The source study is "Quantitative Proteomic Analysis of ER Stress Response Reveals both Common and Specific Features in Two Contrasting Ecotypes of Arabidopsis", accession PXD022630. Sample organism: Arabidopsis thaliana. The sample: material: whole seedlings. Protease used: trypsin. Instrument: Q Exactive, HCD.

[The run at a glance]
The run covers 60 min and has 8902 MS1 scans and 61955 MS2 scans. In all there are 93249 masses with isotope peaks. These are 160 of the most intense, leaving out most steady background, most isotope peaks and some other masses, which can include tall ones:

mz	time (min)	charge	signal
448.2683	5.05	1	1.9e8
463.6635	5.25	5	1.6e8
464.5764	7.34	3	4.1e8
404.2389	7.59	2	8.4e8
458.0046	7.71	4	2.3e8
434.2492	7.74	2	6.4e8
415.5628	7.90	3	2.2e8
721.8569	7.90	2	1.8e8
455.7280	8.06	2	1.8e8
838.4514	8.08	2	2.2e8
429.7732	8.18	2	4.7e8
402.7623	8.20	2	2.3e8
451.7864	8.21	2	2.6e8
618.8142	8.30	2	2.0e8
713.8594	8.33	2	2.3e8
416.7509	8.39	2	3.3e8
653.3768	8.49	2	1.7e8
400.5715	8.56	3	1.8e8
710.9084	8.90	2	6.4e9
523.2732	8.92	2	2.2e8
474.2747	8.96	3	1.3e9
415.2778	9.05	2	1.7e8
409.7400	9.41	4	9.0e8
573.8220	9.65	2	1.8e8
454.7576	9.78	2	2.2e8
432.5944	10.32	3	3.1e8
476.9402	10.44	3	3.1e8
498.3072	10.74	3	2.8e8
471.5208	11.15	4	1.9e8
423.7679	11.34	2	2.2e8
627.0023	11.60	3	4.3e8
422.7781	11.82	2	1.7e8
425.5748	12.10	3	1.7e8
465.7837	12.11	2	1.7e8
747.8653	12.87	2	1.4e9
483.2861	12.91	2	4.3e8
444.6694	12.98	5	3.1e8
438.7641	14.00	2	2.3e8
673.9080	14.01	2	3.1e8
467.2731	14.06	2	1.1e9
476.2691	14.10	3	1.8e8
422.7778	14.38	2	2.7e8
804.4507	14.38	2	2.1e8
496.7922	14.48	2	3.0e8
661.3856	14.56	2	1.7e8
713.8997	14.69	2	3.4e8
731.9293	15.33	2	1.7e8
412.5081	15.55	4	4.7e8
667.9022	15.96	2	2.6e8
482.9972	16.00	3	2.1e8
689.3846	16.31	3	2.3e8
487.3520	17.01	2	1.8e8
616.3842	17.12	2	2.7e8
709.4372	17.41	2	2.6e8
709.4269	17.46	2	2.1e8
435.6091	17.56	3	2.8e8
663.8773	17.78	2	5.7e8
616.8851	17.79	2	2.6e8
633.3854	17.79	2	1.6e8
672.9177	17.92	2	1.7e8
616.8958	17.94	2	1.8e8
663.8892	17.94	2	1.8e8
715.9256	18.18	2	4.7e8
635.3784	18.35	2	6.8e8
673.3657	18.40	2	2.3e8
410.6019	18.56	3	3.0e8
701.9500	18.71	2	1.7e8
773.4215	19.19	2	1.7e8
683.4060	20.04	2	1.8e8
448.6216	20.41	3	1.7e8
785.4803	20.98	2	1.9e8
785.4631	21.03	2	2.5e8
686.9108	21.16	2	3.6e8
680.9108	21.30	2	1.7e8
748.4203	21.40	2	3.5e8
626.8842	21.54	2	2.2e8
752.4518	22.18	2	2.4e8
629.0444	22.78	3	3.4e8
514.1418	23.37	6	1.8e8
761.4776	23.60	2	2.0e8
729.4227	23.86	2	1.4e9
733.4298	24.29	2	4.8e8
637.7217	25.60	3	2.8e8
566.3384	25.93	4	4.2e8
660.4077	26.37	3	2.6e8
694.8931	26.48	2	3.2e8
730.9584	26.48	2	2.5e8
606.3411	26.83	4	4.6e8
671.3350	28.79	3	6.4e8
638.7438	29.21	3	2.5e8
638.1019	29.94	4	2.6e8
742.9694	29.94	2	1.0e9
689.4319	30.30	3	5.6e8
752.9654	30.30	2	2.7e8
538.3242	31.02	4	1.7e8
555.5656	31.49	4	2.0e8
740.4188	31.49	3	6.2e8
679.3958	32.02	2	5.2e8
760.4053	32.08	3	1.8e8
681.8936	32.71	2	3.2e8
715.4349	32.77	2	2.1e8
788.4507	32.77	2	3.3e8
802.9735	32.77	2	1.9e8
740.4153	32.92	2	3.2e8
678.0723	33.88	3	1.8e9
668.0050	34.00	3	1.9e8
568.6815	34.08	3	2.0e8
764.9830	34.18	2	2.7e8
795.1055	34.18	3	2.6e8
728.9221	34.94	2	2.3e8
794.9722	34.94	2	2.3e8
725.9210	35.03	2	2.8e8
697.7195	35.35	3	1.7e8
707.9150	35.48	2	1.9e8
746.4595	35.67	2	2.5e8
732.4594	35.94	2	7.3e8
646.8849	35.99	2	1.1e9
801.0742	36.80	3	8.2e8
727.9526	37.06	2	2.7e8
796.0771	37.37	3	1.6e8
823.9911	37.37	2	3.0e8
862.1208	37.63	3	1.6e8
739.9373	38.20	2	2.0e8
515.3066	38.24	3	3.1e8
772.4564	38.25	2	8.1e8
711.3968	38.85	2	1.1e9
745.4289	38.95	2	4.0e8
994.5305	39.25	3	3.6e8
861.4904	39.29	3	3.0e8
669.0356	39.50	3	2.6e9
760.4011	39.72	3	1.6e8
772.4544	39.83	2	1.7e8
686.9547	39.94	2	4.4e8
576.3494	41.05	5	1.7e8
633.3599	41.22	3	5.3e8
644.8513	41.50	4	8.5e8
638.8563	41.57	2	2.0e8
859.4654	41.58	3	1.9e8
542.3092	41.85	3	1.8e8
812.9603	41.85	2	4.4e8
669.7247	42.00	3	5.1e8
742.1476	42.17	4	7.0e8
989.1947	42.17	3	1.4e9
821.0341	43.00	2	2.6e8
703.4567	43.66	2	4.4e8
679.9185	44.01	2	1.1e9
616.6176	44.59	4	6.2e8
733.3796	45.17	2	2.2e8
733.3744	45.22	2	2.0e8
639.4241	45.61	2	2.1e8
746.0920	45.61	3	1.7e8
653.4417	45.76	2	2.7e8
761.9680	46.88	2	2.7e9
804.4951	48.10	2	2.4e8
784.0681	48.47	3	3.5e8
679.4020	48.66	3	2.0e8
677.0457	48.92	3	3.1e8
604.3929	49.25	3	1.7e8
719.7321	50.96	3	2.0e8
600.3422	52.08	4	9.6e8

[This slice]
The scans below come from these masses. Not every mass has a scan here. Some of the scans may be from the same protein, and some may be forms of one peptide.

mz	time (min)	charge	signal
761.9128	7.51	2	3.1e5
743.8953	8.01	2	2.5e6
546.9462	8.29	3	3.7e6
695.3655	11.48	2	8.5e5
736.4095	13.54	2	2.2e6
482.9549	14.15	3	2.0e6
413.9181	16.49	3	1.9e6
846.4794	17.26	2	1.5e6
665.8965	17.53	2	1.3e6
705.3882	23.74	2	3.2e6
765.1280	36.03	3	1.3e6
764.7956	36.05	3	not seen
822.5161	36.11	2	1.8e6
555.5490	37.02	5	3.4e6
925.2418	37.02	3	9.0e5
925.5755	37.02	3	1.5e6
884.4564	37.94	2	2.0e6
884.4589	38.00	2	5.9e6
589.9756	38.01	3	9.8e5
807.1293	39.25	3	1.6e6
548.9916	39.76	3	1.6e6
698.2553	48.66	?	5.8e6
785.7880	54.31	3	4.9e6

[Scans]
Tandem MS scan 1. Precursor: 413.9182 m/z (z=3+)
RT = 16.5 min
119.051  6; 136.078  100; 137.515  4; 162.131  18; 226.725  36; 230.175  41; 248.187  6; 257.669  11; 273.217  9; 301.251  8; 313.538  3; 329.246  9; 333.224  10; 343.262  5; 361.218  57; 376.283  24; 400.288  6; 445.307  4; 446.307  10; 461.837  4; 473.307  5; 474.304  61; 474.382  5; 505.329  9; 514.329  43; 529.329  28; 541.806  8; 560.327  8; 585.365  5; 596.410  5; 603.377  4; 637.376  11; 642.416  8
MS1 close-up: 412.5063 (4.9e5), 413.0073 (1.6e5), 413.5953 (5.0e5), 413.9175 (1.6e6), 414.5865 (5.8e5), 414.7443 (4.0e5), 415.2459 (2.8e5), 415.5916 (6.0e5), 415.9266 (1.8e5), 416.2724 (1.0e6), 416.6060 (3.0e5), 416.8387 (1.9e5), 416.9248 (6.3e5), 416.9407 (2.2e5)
Proposed peptide: no confident match

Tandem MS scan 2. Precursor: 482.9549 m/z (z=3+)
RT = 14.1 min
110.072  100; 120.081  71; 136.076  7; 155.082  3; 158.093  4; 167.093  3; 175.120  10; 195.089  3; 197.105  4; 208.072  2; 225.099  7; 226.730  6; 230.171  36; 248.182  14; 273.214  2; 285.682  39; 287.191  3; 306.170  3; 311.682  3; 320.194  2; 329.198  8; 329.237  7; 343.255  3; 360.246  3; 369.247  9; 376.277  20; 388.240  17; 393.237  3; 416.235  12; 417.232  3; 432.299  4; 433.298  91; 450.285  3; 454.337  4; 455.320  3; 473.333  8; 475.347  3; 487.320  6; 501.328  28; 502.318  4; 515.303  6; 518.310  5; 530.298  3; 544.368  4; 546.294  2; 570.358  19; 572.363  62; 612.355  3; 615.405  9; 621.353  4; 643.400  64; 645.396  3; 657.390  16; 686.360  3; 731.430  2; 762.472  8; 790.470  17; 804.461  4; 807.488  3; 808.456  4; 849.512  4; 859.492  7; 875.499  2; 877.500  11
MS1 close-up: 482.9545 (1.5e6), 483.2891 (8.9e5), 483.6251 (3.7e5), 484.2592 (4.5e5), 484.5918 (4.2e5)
Proposed peptide: [TMT6plex]-GTIAAFSHGK[TMT6plex] 0.90
Fragment assignments: 110.072 -> imm. H | 120.081 -> imm. F | 167.093 -> internal HG-CO | 195.089 -> internal HG | 197.105 -> internal SH-CO | 225.099 -> internal SH | 230.171 -> intact tag | 285.682 -> y(3)++ | 287.191 -> b(1)+ | 320.194 -> y(4)-H2O++ | 329.198 -> y(4)++ | 360.246 -> a(2)+ | 376.277 -> y(1)+ | 388.240 -> b(2)+ | 433.298 -> y(2)+ | 473.333 -> a(3)+ | 501.328 -> b(3)+ | 544.368 -> a(4)+ | 570.358 -> y(3)+ | 572.363 -> b(4)+ | 615.405 -> a(5)+ | 643.400 -> b(5)+ | 657.390 -> y(4)+ | 762.472 -> a(6)+ | 790.470 -> b(6)+ | 804.461 -> y(5)+ | 849.512 -> a(7)+ | 859.492 -> b(7)-H2O+ | 875.499 -> y(6)+ | 877.500 -> b(7)+

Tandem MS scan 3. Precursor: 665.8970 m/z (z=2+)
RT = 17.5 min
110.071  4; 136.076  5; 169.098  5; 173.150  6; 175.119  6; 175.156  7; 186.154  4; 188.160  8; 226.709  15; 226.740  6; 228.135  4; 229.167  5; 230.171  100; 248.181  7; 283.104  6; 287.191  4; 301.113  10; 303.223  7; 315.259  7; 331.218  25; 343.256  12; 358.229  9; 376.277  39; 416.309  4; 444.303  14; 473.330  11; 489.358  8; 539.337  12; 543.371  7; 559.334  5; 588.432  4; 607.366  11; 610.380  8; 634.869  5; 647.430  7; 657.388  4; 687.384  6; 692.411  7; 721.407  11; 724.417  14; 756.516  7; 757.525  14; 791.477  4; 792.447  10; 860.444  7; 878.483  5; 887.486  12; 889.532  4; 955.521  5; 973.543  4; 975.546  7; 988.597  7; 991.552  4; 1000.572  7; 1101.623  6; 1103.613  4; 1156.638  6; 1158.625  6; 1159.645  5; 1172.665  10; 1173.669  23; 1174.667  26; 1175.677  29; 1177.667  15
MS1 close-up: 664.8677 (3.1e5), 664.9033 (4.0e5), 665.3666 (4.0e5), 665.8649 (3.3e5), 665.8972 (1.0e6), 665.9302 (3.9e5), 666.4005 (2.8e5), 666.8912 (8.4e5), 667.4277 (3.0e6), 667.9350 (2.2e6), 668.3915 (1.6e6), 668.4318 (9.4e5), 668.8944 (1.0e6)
Proposed peptide: [TMT6plex]-TLYNAYK[TMT6plex] 0.99
Fragment assignments: 136.076 -> imm. Y | 230.171 -> intact tag | 303.223 -> a(1)+ | 331.218 -> b(1)+ | 376.277 -> y(1)+ | 416.309 -> a(2)+ | 444.303 -> b(2)+ | 539.337 -> y(2)+ | 607.366 -> b(3)+ | 610.380 -> y(3)+ | 657.388 -> precursor-NH3++ | 721.407 -> b(4)+ | 724.417 -> y(4)+ | 792.447 -> b(5)+ | 887.486 -> y(5)+ | 955.521 -> b(6)+ | 1000.572 -> y(6)+

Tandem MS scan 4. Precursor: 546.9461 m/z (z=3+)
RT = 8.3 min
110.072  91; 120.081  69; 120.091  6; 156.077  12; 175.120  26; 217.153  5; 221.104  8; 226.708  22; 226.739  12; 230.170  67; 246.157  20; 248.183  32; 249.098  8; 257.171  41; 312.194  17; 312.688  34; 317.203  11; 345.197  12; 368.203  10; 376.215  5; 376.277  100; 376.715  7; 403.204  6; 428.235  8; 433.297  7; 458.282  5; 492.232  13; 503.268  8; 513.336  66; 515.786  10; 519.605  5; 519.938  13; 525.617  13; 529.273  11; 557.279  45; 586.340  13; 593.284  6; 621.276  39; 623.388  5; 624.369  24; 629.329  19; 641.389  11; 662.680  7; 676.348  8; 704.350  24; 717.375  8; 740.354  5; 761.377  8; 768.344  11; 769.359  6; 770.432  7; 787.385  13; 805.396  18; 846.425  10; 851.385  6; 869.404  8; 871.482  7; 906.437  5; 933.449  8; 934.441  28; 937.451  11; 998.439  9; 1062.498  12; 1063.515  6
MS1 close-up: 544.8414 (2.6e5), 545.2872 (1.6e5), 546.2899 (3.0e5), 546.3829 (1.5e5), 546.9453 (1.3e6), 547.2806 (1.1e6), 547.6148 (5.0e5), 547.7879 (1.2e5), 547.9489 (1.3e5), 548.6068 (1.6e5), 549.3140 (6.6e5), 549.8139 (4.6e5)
Proposed peptide: [TMT6plex]-DM[Oxidation]EFTEQHK[TMT6plex] 0.90
Fragment assignments: 110.072 -> imm. H | 120.081 -> imm. F | 230.170 -> intact tag | 257.171 -> y(2)++ | 312.688 -> y(3)-NH3++ | 317.203 -> a(1)+ | 345.197 -> b(1)+ | 376.277 -> y(1)+ | 376.715 -> y(4)-H2O++ | 428.235 -> b(2)-CH4SO+ | 492.232 -> b(2)+ | 513.336 -> y(2)+ | 525.617 -> precursor-CH4SO+++ | 557.279 -> b(3)-CH4SO+ | 593.284 -> a(3)+ | 621.276 -> b(3)+ | 623.388 -> y(3)-H2O+ | 624.369 -> y(3)-NH3+ | 641.389 -> y(3)+ | 704.350 -> b(4)-CH4SO+ | 740.354 -> a(4)+ | 768.344 -> b(4)+ | 769.359 -> b(4)+ iso1 | 770.432 -> y(4)+ | 805.396 -> b(5)-CH4SO+ | 851.385 -> b(5)-H2O+ | 869.404 -> b(5)+ | 871.482 -> y(5)+ | 934.441 -> b(6)-CH4SO+ | 998.439 -> b(6)+ | 1062.498 -> b(7)-CH4SO+ | 1063.515 -> b(7)-CH4SO+ iso1

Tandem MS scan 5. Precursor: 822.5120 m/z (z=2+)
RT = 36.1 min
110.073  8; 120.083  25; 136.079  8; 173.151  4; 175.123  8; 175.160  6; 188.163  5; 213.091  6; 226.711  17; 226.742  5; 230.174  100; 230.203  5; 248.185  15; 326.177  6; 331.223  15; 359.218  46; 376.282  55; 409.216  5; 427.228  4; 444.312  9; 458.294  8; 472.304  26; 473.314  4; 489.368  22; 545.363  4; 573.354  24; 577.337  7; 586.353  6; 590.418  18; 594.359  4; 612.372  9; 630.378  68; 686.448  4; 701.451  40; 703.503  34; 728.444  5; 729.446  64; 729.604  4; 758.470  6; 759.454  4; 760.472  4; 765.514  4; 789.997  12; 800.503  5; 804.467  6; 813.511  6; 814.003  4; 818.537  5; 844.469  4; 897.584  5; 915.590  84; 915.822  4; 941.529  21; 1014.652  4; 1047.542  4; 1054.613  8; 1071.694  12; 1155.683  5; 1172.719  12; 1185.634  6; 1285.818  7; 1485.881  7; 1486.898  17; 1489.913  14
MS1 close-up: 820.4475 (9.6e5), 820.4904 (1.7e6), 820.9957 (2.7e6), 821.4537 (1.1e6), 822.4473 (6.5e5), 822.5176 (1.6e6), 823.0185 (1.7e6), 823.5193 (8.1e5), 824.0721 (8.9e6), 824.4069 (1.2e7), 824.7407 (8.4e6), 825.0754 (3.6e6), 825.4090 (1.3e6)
Proposed peptide: [TMT6plex]-ELTGVPDLTLK[TMT6plex] 0.99
Fragment assignments: 213.091 -> internal PD | 230.174 -> intact tag | 326.177 -> internal PDL | 331.223 -> a(1)+ | 359.218 -> b(1)+ | 376.282 -> y(1)+ | 427.228 -> internal PDLT | 444.312 -> a(2)+ | 458.294 -> y(6)++ | 472.304 -> b(2)+ | 473.314 -> b(2)+ iso1 | 489.368 -> y(2)+ | 545.363 -> a(3)+ | 573.354 -> b(3)+ | 590.418 -> y(3)+ | 612.372 -> b(4)-H2O+ | 630.378 -> b(4)+ | 701.451 -> a(5)+ | 703.503 -> y(4)+ | 729.446 -> b(5)+ | 813.511 -> precursor-H2O++ | 814.003 -> precursor-NH3++ | 818.537 -> y(5)+ | 897.584 -> y(6)-H2O+ | 915.590 -> y(6)+ | 941.529 -> b(7)+ | 1014.652 -> y(7)+ | 1054.613 -> b(8)+ | 1172.719 -> y(9)+ | 1285.818 -> y(10)+

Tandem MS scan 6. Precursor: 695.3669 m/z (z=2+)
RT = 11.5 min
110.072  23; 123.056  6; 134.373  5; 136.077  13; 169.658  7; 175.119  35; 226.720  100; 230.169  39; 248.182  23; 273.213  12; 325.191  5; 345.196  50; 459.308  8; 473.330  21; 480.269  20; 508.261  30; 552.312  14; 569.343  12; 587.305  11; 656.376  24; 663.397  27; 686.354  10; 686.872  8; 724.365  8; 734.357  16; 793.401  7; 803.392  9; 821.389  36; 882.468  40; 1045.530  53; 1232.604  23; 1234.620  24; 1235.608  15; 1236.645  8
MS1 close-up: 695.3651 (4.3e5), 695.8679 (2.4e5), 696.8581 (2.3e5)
Proposed peptide: [TMT6plex]-DYPESPPTVR 0.90
Fragment assignments: 136.077 -> imm. Y | 175.119 -> y(1)+ | 230.169 -> intact tag | 345.196 -> b(1)+ | 480.269 -> a(2)+ | 508.261 -> b(2)+ | 552.312 -> y(5)-NH3+ | 569.343 -> y(5)+ | 587.305 -> b(3)-H2O+ | 656.376 -> y(6)+ | 686.354 -> precursor-H2O++ | 734.357 -> b(4)+ | 793.401 -> a(5)+ | 821.389 -> b(5)+ | 882.468 -> y(8)+ | 1045.530 -> y(9)+

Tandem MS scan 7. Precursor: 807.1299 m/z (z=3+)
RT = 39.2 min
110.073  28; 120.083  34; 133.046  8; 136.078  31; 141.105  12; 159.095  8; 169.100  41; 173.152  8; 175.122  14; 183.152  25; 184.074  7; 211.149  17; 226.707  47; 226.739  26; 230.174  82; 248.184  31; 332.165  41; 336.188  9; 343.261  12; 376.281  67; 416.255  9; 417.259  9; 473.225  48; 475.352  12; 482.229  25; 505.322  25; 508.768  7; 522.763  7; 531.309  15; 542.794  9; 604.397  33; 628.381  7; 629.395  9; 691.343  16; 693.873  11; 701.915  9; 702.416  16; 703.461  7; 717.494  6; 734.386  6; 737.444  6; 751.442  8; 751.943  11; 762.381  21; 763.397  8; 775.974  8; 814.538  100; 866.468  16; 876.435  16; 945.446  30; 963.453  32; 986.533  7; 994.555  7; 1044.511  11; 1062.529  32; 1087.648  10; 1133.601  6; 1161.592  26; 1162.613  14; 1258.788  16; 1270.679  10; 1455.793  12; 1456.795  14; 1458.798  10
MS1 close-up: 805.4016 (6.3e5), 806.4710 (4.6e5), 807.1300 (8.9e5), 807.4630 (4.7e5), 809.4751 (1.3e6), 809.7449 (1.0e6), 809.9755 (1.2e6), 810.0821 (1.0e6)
Proposed peptide: [TMT6plex]-ATEC[Carbamidomethyl]ANSVVPAYIPIVEK[TMT6plex] 0.99
Fragment assignments: 133.046 -> imm. C(cam) | 136.078 -> imm. Y | 230.174 -> intact tag | 332.165 -> internal PAY | 376.281 -> y(1)+ | 505.322 -> y(2)+ | 531.309 -> b(3)+ | 604.397 -> y(3)+ | 691.343 -> b(4)+ | 717.494 -> y(4)+ | 734.386 -> a(5)+ | 762.381 -> b(5)+ | 763.397 -> b(5)+ iso1 | 814.538 -> y(5)+ | 876.435 -> b(6)+ | 945.446 -> b(7)-H2O+ | 963.453 -> b(7)+ | 1044.511 -> b(8)-H2O+ | 1062.529 -> b(8)+ | 1133.601 -> a(9)+ | 1161.592 -> b(9)+ | 1162.613 -> b(9)+ iso1 | 1258.788 -> y(9)+

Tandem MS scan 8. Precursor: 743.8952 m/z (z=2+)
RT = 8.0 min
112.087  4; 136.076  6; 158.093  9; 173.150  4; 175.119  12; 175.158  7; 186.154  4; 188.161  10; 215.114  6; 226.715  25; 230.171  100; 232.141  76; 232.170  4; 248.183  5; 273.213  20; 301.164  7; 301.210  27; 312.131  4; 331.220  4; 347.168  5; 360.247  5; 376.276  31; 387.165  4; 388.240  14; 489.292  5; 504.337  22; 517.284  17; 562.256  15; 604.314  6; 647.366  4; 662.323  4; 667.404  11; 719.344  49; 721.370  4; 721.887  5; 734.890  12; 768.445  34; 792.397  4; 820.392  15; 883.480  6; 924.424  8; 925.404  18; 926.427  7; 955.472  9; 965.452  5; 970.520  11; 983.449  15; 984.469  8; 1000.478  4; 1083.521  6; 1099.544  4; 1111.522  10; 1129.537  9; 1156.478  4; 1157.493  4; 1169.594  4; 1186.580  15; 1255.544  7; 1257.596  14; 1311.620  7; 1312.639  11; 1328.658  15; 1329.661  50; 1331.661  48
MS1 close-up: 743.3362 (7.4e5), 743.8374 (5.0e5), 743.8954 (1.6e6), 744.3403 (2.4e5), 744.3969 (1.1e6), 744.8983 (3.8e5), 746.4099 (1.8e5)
Proposed peptide: [TMT6plex]-ASESDTYQK[TMT6plex] 0.90
Fragment assignments: 136.076 -> imm. Y | 230.171 -> intact tag | 273.213 -> a(1)+ | 301.210 -> b(1)+ | 360.247 -> a(2)+ | 376.276 -> y(1)+ | 388.240 -> b(2)+ | 489.292 -> a(3)+ | 504.337 -> y(2)+ | 517.284 -> b(3)+ | 604.314 -> b(4)+ | 667.404 -> y(3)+ | 719.344 -> b(5)+ | 734.890 -> precursor-H2O++ | 768.445 -> y(4)+ | 792.397 -> a(6)+ | 820.392 -> b(6)+ | 883.480 -> y(5)+ | 955.472 -> a(7)+ | 965.452 -> b(7)-H2O+ | 970.520 -> y(6)+ | 983.449 -> b(7)+ | 984.469 -> b(7)+ iso1 | 1083.521 -> a(8)+ | 1099.544 -> y(7)+ | 1111.522 -> b(8)+ | 1186.580 -> y(8)+

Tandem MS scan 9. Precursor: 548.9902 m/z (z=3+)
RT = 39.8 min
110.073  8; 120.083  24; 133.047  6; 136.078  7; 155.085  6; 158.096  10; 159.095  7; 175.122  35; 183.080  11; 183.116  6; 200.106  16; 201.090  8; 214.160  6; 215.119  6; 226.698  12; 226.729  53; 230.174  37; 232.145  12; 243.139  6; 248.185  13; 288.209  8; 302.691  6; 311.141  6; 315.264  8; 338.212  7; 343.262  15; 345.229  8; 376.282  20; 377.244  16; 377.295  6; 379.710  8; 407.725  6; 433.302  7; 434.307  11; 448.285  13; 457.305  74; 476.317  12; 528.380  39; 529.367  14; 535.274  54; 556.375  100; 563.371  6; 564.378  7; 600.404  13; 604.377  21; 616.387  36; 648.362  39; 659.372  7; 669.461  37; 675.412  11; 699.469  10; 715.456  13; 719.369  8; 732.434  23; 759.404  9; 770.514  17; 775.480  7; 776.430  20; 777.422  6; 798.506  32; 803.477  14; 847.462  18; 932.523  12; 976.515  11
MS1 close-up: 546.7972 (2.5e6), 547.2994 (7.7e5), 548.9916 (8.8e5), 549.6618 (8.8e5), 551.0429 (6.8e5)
Proposed peptide: [TMT6plex]-INVLEAQLSC[Carbamidomethyl]LR 0.99
Fragment assignments: 133.047 -> imm. C(cam) | 158.096 -> y(1)-NH3+ | 175.122 -> y(1)+ | 183.080 -> internal EA-H2O | 200.106 -> internal AQ | 201.090 -> internal EA | 230.174 -> intact tag | 243.139 -> internal LE | 288.209 -> y(2)+ | 315.264 -> a(1)+ | 343.262 -> b(1)+ | 379.710 -> y(6)-H2O++ | 457.305 -> b(2)+ | 528.380 -> a(3)+ | 535.274 -> y(4)+ | 556.375 -> b(3)+ | 648.362 -> y(5)+ | 669.461 -> b(4)+ | 759.404 -> y(6)-NH3+ | 770.514 -> a(5)+ | 776.430 -> y(6)+ | 777.422 -> y(6)+ iso1 | 798.506 -> b(5)+ | 847.462 -> y(7)+ | 976.515 -> y(8)+

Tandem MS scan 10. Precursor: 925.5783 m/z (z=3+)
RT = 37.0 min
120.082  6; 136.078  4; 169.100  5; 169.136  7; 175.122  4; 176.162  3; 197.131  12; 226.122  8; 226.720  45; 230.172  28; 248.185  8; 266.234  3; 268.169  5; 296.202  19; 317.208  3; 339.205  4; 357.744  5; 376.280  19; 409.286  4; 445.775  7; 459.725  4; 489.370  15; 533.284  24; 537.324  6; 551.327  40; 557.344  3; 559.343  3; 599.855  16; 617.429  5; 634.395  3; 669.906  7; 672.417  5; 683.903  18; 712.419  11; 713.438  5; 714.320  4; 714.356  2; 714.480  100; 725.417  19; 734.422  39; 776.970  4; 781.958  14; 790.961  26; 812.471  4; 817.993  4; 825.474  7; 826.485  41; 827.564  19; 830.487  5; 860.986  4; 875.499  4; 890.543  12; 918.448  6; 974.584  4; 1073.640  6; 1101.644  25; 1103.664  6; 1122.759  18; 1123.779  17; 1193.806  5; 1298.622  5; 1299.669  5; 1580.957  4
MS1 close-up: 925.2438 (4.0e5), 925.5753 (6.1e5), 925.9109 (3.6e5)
Proposed peptide: [TMT6plex]-STDK[TMT6plex]PNPPATIAPVVLPQLK[TMT6plex] as its M+1 isotope 0.99
Fragment assignments: 169.100 -> internal PA | 169.136 -> internal PV-CO | 197.131 -> internal PV | 226.122 -> internal PQ | 230.172 -> intact tag | 268.169 -> internal APV | 296.202 -> internal PVV | 317.208 -> b(1)+ | 339.205 -> internal LPQ | 357.744 -> y(4)++ | 376.280 -> y(1)+ | 409.286 -> internal PVVL | 445.775 -> b(4)++ | 489.370 -> y(2)+ | 533.284 -> b(3)+ | 551.327 -> b(6)++ | 599.855 -> b(7)++ | 617.429 -> y(3)+ | 634.395 -> internal PVVLPQ | 683.903 -> b(9)++ | 714.480 -> y(4)+ | 725.417 -> b(10)-H2O++ | 734.422 -> b(10)++ | 781.958 -> b(11)-H2O++ | 790.961 -> b(11)++ | 826.485 -> b(12)++ | 827.564 -> y(5)+ | 890.543 -> b(4)+ | 1073.640 -> a(6)+ | 1101.644 -> b(6)+ | 1122.759 -> y(8)+ | 1123.779 -> y(8)+ iso1 | 1193.806 -> y(9)+ | 1580.957 -> b(11)+

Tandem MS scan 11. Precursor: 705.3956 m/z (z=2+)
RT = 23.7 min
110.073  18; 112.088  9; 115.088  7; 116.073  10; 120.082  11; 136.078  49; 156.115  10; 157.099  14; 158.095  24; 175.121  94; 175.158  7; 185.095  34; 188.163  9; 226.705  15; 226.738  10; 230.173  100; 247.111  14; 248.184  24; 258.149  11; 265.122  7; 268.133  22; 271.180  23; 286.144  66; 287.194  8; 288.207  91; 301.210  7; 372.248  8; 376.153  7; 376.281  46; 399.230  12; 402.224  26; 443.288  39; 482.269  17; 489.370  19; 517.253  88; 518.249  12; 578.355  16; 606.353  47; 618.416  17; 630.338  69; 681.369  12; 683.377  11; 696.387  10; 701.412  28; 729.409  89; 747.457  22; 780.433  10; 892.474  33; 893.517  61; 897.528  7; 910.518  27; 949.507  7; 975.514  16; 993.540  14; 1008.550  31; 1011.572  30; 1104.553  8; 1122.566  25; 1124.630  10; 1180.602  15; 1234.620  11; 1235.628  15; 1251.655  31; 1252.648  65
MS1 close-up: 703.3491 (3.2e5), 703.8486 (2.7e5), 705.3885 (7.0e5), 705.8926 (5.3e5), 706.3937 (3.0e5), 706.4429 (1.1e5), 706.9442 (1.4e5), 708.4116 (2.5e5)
Proposed peptide: [TMT6plex]-GDDLVYTELR 0.99
Fragment assignments: 112.088 -> imm. R-NH3 | 136.078 -> imm. Y | 158.095 -> y(1)-NH3+ | 175.121 -> y(1)+ | 230.173 -> intact tag | 247.111 -> internal YT-H2O | 265.122 -> internal YT | 271.180 -> y(2)-NH3+ | 287.194 -> b(1)+ | 288.207 -> y(2)+ | 402.224 -> b(2)+ | 517.253 -> b(3)+ | 518.249 -> b(3)+ iso1 | 630.338 -> b(4)+ | 681.369 -> y(5)+ | 696.387 -> precursor-H2O++ | 701.412 -> a(5)+ | 729.409 -> b(5)+ | 780.433 -> y(6)+ | 892.474 -> b(6)+ | 893.517 -> y(7)+ | 975.514 -> b(7)-H2O+ | 1008.550 -> y(8)+ | 1104.553 -> b(8)-H2O+ | 1122.566 -> b(8)+

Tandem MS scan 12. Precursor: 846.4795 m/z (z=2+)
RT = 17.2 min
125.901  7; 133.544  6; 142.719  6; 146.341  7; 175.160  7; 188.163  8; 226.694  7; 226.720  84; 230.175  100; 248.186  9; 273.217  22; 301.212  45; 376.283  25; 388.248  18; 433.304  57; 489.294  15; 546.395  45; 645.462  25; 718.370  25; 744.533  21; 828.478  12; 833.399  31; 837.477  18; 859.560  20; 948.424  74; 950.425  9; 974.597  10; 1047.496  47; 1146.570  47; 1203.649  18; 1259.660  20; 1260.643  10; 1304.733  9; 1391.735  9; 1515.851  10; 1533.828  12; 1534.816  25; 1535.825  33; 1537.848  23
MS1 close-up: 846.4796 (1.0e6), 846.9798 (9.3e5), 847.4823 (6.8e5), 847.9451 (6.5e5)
Proposed peptide: [TMT6plex]-ASTGGDDDVVIGK[TMT6plex] 0.99
Fragment assignments: 230.175 -> intact tag | 273.217 -> a(1)+ | 301.212 -> b(1)+ | 376.283 -> y(1)+ | 388.248 -> b(2)+ | 433.304 -> y(2)+ | 489.294 -> b(3)+ | 546.395 -> y(3)+ | 645.462 -> y(4)+ | 718.370 -> b(6)+ | 744.533 -> y(5)+ | 833.399 -> b(7)+ | 837.477 -> precursor-H2O++ | 859.560 -> y(6)+ | 948.424 -> b(8)+ | 974.597 -> y(7)+ | 1047.496 -> b(9)+ | 1146.570 -> b(10)+ | 1203.649 -> y(10)+ | 1259.660 -> b(11)+ | 1260.643 -> b(11)+ iso1 | 1304.733 -> y(11)+ | 1391.735 -> y(12)+

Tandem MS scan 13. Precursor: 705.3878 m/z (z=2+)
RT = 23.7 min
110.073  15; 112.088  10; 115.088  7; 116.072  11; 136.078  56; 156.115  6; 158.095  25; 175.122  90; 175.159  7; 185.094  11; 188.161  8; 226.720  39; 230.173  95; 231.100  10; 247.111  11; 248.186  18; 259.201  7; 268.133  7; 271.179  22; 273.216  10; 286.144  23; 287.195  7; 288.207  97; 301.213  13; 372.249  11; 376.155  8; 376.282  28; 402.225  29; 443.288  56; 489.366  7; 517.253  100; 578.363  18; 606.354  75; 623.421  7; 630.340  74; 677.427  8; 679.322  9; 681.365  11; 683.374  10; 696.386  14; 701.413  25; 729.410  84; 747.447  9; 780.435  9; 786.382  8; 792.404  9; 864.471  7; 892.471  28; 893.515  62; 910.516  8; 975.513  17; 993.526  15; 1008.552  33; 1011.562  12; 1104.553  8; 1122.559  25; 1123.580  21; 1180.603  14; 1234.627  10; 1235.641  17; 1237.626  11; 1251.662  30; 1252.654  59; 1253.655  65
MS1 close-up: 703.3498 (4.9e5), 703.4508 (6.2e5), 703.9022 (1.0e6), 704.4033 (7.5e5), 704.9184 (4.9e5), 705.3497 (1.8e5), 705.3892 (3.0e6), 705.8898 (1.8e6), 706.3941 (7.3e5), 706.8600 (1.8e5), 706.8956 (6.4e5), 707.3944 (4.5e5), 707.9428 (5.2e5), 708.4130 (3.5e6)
The same precursor as scan 11 and at about the same time. Recurring here: scan 11's b(6)+, b(8)+, y(1)+, y(2)+, y(5)+, y(6)+, y(7)+ and y(8)+.
Proposed peptide: [TMT6plex]-GDDLVYTELR 0.99
Fragment assignments: 112.088 -> imm. R-NH3 | 136.078 -> imm. Y | 158.095 -> y(1)-NH3+ | 175.122 -> y(1)+ | 230.173 -> intact tag | 231.100 -> internal TE | 259.201 -> a(1)+ | 271.179 -> y(2)-NH3+ | 287.195 -> b(1)+ | 288.207 -> y(2)+ | 402.225 -> b(2)+ | 517.253 -> b(3)+ | 630.340 -> b(4)+ | 681.365 -> y(5)+ | 696.386 -> precursor-H2O++ | 701.413 -> a(5)+ | 729.410 -> b(5)+ | 780.435 -> y(6)+ | 864.471 -> a(6)+ | 892.471 -> b(6)+ | 893.515 -> y(7)+ | 975.513 -> b(7)-H2O+ | 993.526 -> b(7)+ | 1008.552 -> y(8)+ | 1104.553 -> b(8)-H2O+ | 1122.559 -> b(8)+ | 1123.580 -> y(9)+ | 1235.641 -> b(9)+

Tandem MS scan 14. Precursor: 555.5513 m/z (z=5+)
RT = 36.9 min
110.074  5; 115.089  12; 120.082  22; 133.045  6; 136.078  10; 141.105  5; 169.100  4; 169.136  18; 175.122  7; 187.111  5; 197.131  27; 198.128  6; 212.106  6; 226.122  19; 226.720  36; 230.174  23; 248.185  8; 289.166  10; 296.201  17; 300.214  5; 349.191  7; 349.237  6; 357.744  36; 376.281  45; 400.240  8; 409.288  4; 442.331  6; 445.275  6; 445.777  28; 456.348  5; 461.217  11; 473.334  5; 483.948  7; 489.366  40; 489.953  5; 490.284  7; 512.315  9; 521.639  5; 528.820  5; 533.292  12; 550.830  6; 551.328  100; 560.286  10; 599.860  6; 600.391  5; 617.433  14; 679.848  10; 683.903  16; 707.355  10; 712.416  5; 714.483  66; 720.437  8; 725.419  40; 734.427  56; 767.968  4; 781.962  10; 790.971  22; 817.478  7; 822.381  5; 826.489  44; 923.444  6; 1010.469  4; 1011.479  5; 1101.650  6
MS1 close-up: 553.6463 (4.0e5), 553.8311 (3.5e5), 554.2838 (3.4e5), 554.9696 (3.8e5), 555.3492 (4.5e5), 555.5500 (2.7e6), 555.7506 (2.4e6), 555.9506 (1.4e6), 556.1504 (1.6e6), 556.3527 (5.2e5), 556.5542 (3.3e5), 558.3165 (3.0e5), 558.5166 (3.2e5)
Proposed peptide: [TMT6plex]-STDK[TMT6plex]PNPPATIAPVVLPQLK[TMT6plex] 0.99
Fragment assignments: 141.105 -> internal PA-CO | 169.100 -> internal PA | 169.136 -> internal PV-CO | 197.131 -> internal PV | 198.128 -> internal PQ-CO | 212.106 -> internal PN | 226.122 -> internal PQ | 230.174 -> intact tag | 296.201 -> internal PVV | 349.237 -> y(4)-NH3++ | 357.744 -> y(4)++ | 376.281 -> y(1)+ | 400.240 -> b(2)-H2O+ | 409.288 -> internal PVVL | 445.777 -> b(4)++ | 489.366 -> y(2)+ | 533.292 -> b(3)+ | 551.328 -> b(6)++ | 599.860 -> b(7)++ | 617.433 -> y(3)+ | 683.903 -> b(9)++ | 714.483 -> y(4)+ | 725.419 -> b(10)-H2O++ | 734.427 -> b(10)++ | 781.962 -> b(11)-H2O++ | 790.971 -> b(11)++ | 817.478 -> b(12)-H2O++ | 826.489 -> b(12)++ | 1101.650 -> b(6)+

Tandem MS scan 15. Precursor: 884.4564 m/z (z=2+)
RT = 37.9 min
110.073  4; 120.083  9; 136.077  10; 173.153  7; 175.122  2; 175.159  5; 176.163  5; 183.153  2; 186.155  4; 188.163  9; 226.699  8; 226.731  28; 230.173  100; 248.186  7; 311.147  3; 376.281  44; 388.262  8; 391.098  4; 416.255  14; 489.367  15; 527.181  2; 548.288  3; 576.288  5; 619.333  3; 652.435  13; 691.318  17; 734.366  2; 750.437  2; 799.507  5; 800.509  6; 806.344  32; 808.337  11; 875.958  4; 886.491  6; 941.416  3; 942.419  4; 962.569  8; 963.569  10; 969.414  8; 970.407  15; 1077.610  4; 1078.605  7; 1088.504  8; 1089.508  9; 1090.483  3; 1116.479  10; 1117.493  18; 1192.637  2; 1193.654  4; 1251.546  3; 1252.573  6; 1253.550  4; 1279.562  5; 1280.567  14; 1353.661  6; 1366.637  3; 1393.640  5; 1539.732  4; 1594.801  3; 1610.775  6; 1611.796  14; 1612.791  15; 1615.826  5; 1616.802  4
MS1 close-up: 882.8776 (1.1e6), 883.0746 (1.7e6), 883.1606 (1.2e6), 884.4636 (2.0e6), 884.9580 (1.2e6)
Proposed peptide: [TMT6plex]-WC[Carbamidomethyl]DDYFYIK[TMT6plex] 0.99
Fragment assignments: 120.083 -> imm. F | 136.077 -> imm. Y | 230.173 -> intact tag | 376.281 -> y(1)+ | 388.262 -> a(1)+ | 391.098 -> internal C[Carbamidomethyl]DD | 416.255 -> b(1)+ | 489.367 -> y(2)+ | 548.288 -> a(2)+ | 576.288 -> b(2)+ | 652.435 -> y(3)+ | 691.318 -> b(3)+ | 799.507 -> y(4)+ | 806.344 -> b(4)+ | 875.958 -> precursor-NH3++ | 941.416 -> a(5)+ | 962.569 -> y(5)+ | 969.414 -> b(5)+ | 1077.610 -> y(6)+ | 1116.479 -> b(6)+ | 1192.637 -> y(7)+ | 1251.546 -> a(7)+ | 1279.562 -> b(7)+

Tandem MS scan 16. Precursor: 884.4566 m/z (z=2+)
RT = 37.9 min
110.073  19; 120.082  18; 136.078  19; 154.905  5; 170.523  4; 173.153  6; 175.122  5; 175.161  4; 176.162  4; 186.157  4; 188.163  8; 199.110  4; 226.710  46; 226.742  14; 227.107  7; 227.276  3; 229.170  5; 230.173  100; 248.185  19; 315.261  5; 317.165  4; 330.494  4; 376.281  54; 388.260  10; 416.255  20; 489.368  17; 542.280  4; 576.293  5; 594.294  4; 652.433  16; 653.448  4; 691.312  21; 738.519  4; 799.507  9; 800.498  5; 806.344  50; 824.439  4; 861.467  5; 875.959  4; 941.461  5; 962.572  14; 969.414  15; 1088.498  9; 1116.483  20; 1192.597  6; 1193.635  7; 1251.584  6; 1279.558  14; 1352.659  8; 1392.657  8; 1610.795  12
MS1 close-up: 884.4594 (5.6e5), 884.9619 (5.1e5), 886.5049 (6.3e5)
The same precursor as scan 15 and at about the same time. Shared peaks include that scan's b(5)+, b(6)+, b(7)+, y(1)+, y(2)+, y(3)+, y(4)+ and y(5)+.
Proposed peptide: [TMT6plex]-WC[Carbamidomethyl]DDYFYIK[TMT6plex] 0.99
Fragment assignments: 120.082 -> imm. F | 136.078 -> imm. Y | 230.173 -> intact tag | 376.281 -> y(1)+ | 388.260 -> a(1)+ | 416.255 -> b(1)+ | 489.368 -> y(2)+ | 576.293 -> b(2)+ | 652.433 -> y(3)+ | 691.312 -> b(3)+ | 799.507 -> y(4)+ | 800.498 -> y(4)+ iso1 | 806.344 -> b(4)+ | 962.572 -> y(5)+ | 969.414 -> b(5)+ | 1088.498 -> a(6)+ | 1116.483 -> b(6)+ | 1279.558 -> b(7)+ | 1352.659 -> y(8)+

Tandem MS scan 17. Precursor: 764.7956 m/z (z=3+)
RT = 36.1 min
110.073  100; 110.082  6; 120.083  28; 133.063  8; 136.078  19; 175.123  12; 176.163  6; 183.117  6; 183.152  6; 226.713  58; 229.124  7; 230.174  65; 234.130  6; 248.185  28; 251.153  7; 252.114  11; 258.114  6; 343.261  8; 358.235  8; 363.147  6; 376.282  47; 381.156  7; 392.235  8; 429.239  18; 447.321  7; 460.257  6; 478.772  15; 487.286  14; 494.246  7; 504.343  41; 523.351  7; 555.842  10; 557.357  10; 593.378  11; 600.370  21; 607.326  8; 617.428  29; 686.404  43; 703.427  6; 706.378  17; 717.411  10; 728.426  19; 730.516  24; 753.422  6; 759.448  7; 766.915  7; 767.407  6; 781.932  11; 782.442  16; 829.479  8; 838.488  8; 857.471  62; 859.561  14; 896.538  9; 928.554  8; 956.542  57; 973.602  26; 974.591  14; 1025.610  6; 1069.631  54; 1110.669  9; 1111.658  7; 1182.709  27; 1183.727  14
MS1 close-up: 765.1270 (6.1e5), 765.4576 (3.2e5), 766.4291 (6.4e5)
Proposed peptide: [TMT6plex]-QELQEVLLHNELIQK[TMT6plex] 0.99
Fragment assignments: 110.073 -> imm. H | 229.124 -> internal EV | 230.174 -> intact tag | 251.153 -> internal LH | 252.114 -> internal HN | 258.114 -> internal QE | 358.235 -> b(1)+ | 363.147 -> internal HNE-H2O | 376.282 -> y(1)+ | 381.156 -> internal HNE | 487.286 -> b(2)+ | 494.246 -> internal LHNE | 504.343 -> y(2)+ | 555.842 -> y(7)++ | 600.370 -> b(3)+ | 617.428 -> y(3)+ | 717.411 -> b(10)++ | 728.426 -> b(4)+ | 730.516 -> y(4)+ | 781.932 -> b(11)++ | 782.442 -> b(11)++ iso1 | 829.479 -> b(12)-H2O++ | 838.488 -> b(12)++ | 857.471 -> b(5)+ | 859.561 -> y(5)+ | 928.554 -> a(6)+ | 956.542 -> b(6)+ | 973.602 -> y(6)+ | 974.591 -> y(6)+ iso1 | 1069.631 -> b(7)+ | 1110.669 -> y(7)+ | 1111.658 -> y(7)+ iso1 | 1182.709 -> b(8)+ | 1183.727 -> b(8)+ iso1

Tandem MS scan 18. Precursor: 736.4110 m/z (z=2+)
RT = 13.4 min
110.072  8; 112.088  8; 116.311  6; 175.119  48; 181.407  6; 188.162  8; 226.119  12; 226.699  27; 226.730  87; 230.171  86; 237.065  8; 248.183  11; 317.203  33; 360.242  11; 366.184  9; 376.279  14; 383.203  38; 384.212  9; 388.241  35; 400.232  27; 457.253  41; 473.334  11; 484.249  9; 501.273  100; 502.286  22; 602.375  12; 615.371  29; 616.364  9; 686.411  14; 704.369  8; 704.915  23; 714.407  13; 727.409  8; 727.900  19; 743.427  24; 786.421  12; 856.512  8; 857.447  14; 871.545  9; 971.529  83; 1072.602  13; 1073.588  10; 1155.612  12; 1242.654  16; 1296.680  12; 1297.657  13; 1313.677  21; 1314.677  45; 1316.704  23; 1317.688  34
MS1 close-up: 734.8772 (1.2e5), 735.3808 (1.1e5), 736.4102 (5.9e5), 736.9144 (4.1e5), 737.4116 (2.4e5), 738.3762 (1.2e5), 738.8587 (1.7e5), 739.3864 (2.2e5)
Proposed peptide: [TMT6plex]-SALNAGLDTPQR 0.98
Fragment assignments: 112.088 -> imm. R-NH3 | 175.119 -> y(1)+ | 226.119 -> internal PQ | 230.171 -> intact tag | 317.203 -> b(1)+ | 360.242 -> a(2)+ | 383.203 -> y(3)-NH3+ | 384.212 -> y(3)-NH3+ iso1 | 388.241 -> b(2)+ | 400.232 -> y(3)+ | 473.334 -> a(3)+ | 484.249 -> y(4)-NH3+ | 501.273 -> y(4)+ | 615.371 -> b(4)+ | 616.364 -> b(4)+ iso1 | 686.411 -> b(5)+ | 727.409 -> precursor-H2O++ | 727.900 -> precursor-NH3++ | 743.427 -> b(6)+ | 786.421 -> y(7)+ | 856.512 -> b(7)+ | 857.447 -> y(8)+ | 971.529 -> b(8)+ | 1072.602 -> b(9)+ | 1073.588 -> b(9)+ iso1 | 1155.612 -> y(11)+

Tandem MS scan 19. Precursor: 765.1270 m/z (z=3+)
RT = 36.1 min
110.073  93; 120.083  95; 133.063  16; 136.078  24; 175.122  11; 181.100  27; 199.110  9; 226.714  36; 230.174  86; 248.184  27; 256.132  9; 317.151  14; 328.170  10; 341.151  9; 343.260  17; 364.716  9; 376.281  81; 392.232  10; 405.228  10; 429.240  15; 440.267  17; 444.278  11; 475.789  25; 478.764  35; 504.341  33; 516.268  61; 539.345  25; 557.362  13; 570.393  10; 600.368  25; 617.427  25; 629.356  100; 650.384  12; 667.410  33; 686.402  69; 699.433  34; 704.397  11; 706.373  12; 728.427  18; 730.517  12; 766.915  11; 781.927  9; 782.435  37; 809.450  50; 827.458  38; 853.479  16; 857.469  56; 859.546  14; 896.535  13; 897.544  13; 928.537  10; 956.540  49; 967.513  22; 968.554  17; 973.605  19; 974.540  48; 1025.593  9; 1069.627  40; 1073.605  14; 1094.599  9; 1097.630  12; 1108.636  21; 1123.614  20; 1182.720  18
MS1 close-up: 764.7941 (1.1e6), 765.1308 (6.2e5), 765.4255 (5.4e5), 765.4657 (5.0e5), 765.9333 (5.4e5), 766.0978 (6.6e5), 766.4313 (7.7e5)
Proposed peptide: [TMT6plex]-QELQEVLLHNELIQK[TMT6plex] as its M+1 isotope 0.98
Fragment assignments: 110.073 -> imm. H | 230.174 -> intact tag | 376.281 -> y(1)+ | 504.341 -> y(2)+ | 600.368 -> b(3)+ | 617.427 -> y(3)+ | 728.427 -> b(4)+ | 730.517 -> y(4)+ | 781.927 -> b(11)++ | 782.435 -> b(11)++ iso1 | 857.469 -> b(5)+ | 859.546 -> y(5)+ | 928.537 -> a(6)+ | 956.540 -> b(6)+ | 973.605 -> y(6)+ | 1069.627 -> b(7)+ | 1182.720 -> b(8)+

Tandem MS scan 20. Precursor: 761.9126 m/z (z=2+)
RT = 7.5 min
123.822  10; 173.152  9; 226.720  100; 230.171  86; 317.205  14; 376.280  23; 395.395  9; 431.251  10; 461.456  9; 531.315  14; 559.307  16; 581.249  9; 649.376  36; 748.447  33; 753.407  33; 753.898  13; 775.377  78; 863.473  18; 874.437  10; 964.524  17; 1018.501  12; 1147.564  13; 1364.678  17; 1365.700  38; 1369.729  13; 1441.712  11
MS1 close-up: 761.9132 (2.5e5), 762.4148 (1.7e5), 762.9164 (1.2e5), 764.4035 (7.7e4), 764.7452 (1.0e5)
Proposed peptide: [TMT6plex]-SNQTDVGSEK[TMT6plex] 0.99
Fragment assignments: 230.171 -> intact tag | 317.205 -> b(1)+ | 376.280 -> y(1)+ | 431.251 -> b(2)+ | 531.315 -> a(3)+ | 559.307 -> b(3)+ | 649.376 -> y(4)+ | 748.447 -> y(5)+ | 753.407 -> precursor-NH3++ | 753.898 -> precursor-NH3++ iso1 | 775.377 -> b(5)+ | 863.473 -> y(6)+ | 964.524 -> y(7)+ | 1018.501 -> b(8)+ | 1147.564 -> b(9)+

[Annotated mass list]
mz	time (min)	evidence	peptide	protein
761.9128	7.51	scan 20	[TMT6plex]-SNQTDVGSEK[TMT6plex]	Pre-mRNA-splicing factor SYF2 (A0A5S9WYU9)
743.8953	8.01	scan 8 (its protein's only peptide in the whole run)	[TMT6plex]-ASESDTYQK[TMT6plex]	FMOGS-OX1 (rests on one peptide)
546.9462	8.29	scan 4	[TMT6plex]-DM[Oxidation]EFTEQHK[TMT6plex]	CPX1
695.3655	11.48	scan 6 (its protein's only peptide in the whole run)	[TMT6plex]-DYPESPPTVR	UEV1B (rests on one peptide)
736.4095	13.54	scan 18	[TMT6plex]-SALNAGLDTPQR	Ankyrin repeat family protein (Q8VZ34)
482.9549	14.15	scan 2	[TMT6plex]-GTIAAFSHGK[TMT6plex]	At1g17620 (Q9FPI2)
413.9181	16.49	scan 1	no label	-
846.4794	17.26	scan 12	[TMT6plex]-ASTGGDDDVVIGK[TMT6plex]	At1g17620 (Q9FPI2)
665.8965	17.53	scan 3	[TMT6plex]-TLYNAYK[TMT6plex]	Pre-mRNA-splicing factor SYF2 (A0A5S9WYU9)
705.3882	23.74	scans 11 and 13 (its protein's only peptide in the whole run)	[TMT6plex]-GDDLVYTELR	Expressed protein (Q9SJL4) (rests on one peptide)
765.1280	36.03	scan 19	[TMT6plex]-QELQEVLLHNELIQK[TMT6plex] as its M+1 isotope	GC5
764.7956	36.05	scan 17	[TMT6plex]-QELQEVLLHNELIQK[TMT6plex]	GC5
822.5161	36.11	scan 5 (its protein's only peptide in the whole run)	[TMT6plex]-ELTGVPDLTLK[TMT6plex]	At4g10100 (rests on one peptide)
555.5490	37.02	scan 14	[TMT6plex]-STDK[TMT6plex]PNPPATIAPVVLPQLK[TMT6plex]	Ankyrin repeat family protein (Q8VZ34)
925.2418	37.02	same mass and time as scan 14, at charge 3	[TMT6plex]-STDK[TMT6plex]PNPPATIAPVVLPQLK[TMT6plex]	Ankyrin repeat family protein (Q8VZ34)
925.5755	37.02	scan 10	[TMT6plex]-STDK[TMT6plex]PNPPATIAPVVLPQLK[TMT6plex] as its M+1 isotope	Ankyrin repeat family protein (Q8VZ34)
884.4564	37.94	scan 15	[TMT6plex]-WC[Carbamidomethyl]DDYFYIK[TMT6plex]	CPX1
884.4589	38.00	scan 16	[TMT6plex]-WC[Carbamidomethyl]DDYFYIK[TMT6plex]	CPX1
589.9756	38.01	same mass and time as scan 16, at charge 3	[TMT6plex]-WC[Carbamidomethyl]DDYFYIK[TMT6plex]	CPX1
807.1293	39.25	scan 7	[TMT6plex]-ATEC[Carbamidomethyl]ANSVVPAYIPIVEK[TMT6plex]	CPX1
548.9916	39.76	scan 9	[TMT6plex]-INVLEAQLSC[Carbamidomethyl]LR	GC5
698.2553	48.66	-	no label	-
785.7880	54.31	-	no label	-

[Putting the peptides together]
- Scans 2 and 12: 2 peptides of At1g17620 (At1g17620/F11A6_23, Q9FPI2). These scans cover residues 144-166 of its 265 residues.
- Scans 3 and 20: 2 peptides of Pre-mRNA-splicing factor SYF2 (C24_LOCUS7879, A0A5S9WYU9). These scans cover residues 119-128 and 199-205 of its 314 residues.
- Scans 4, 7, 15 and 16: 3 peptides of Coproporphyrinogen-III oxidase 1, chloroplastic (CPX1, Q9LR75). These scans cover residues 252-260, 288-305 and 308-316 of its 386 residues.
- Scans 9, 17 and 19: 2 peptides of Golgin candidate 5 (GC5, Q0WVL7). These scans cover residues 680-691 and 745-759 of its 956 residues.
- Scans 10, 14 and 18: 2 peptides of Ankyrin repeat family protein (At2g26210, Q8VZ34). These scans cover residues 49-68 and 86-97 of its 190 residues.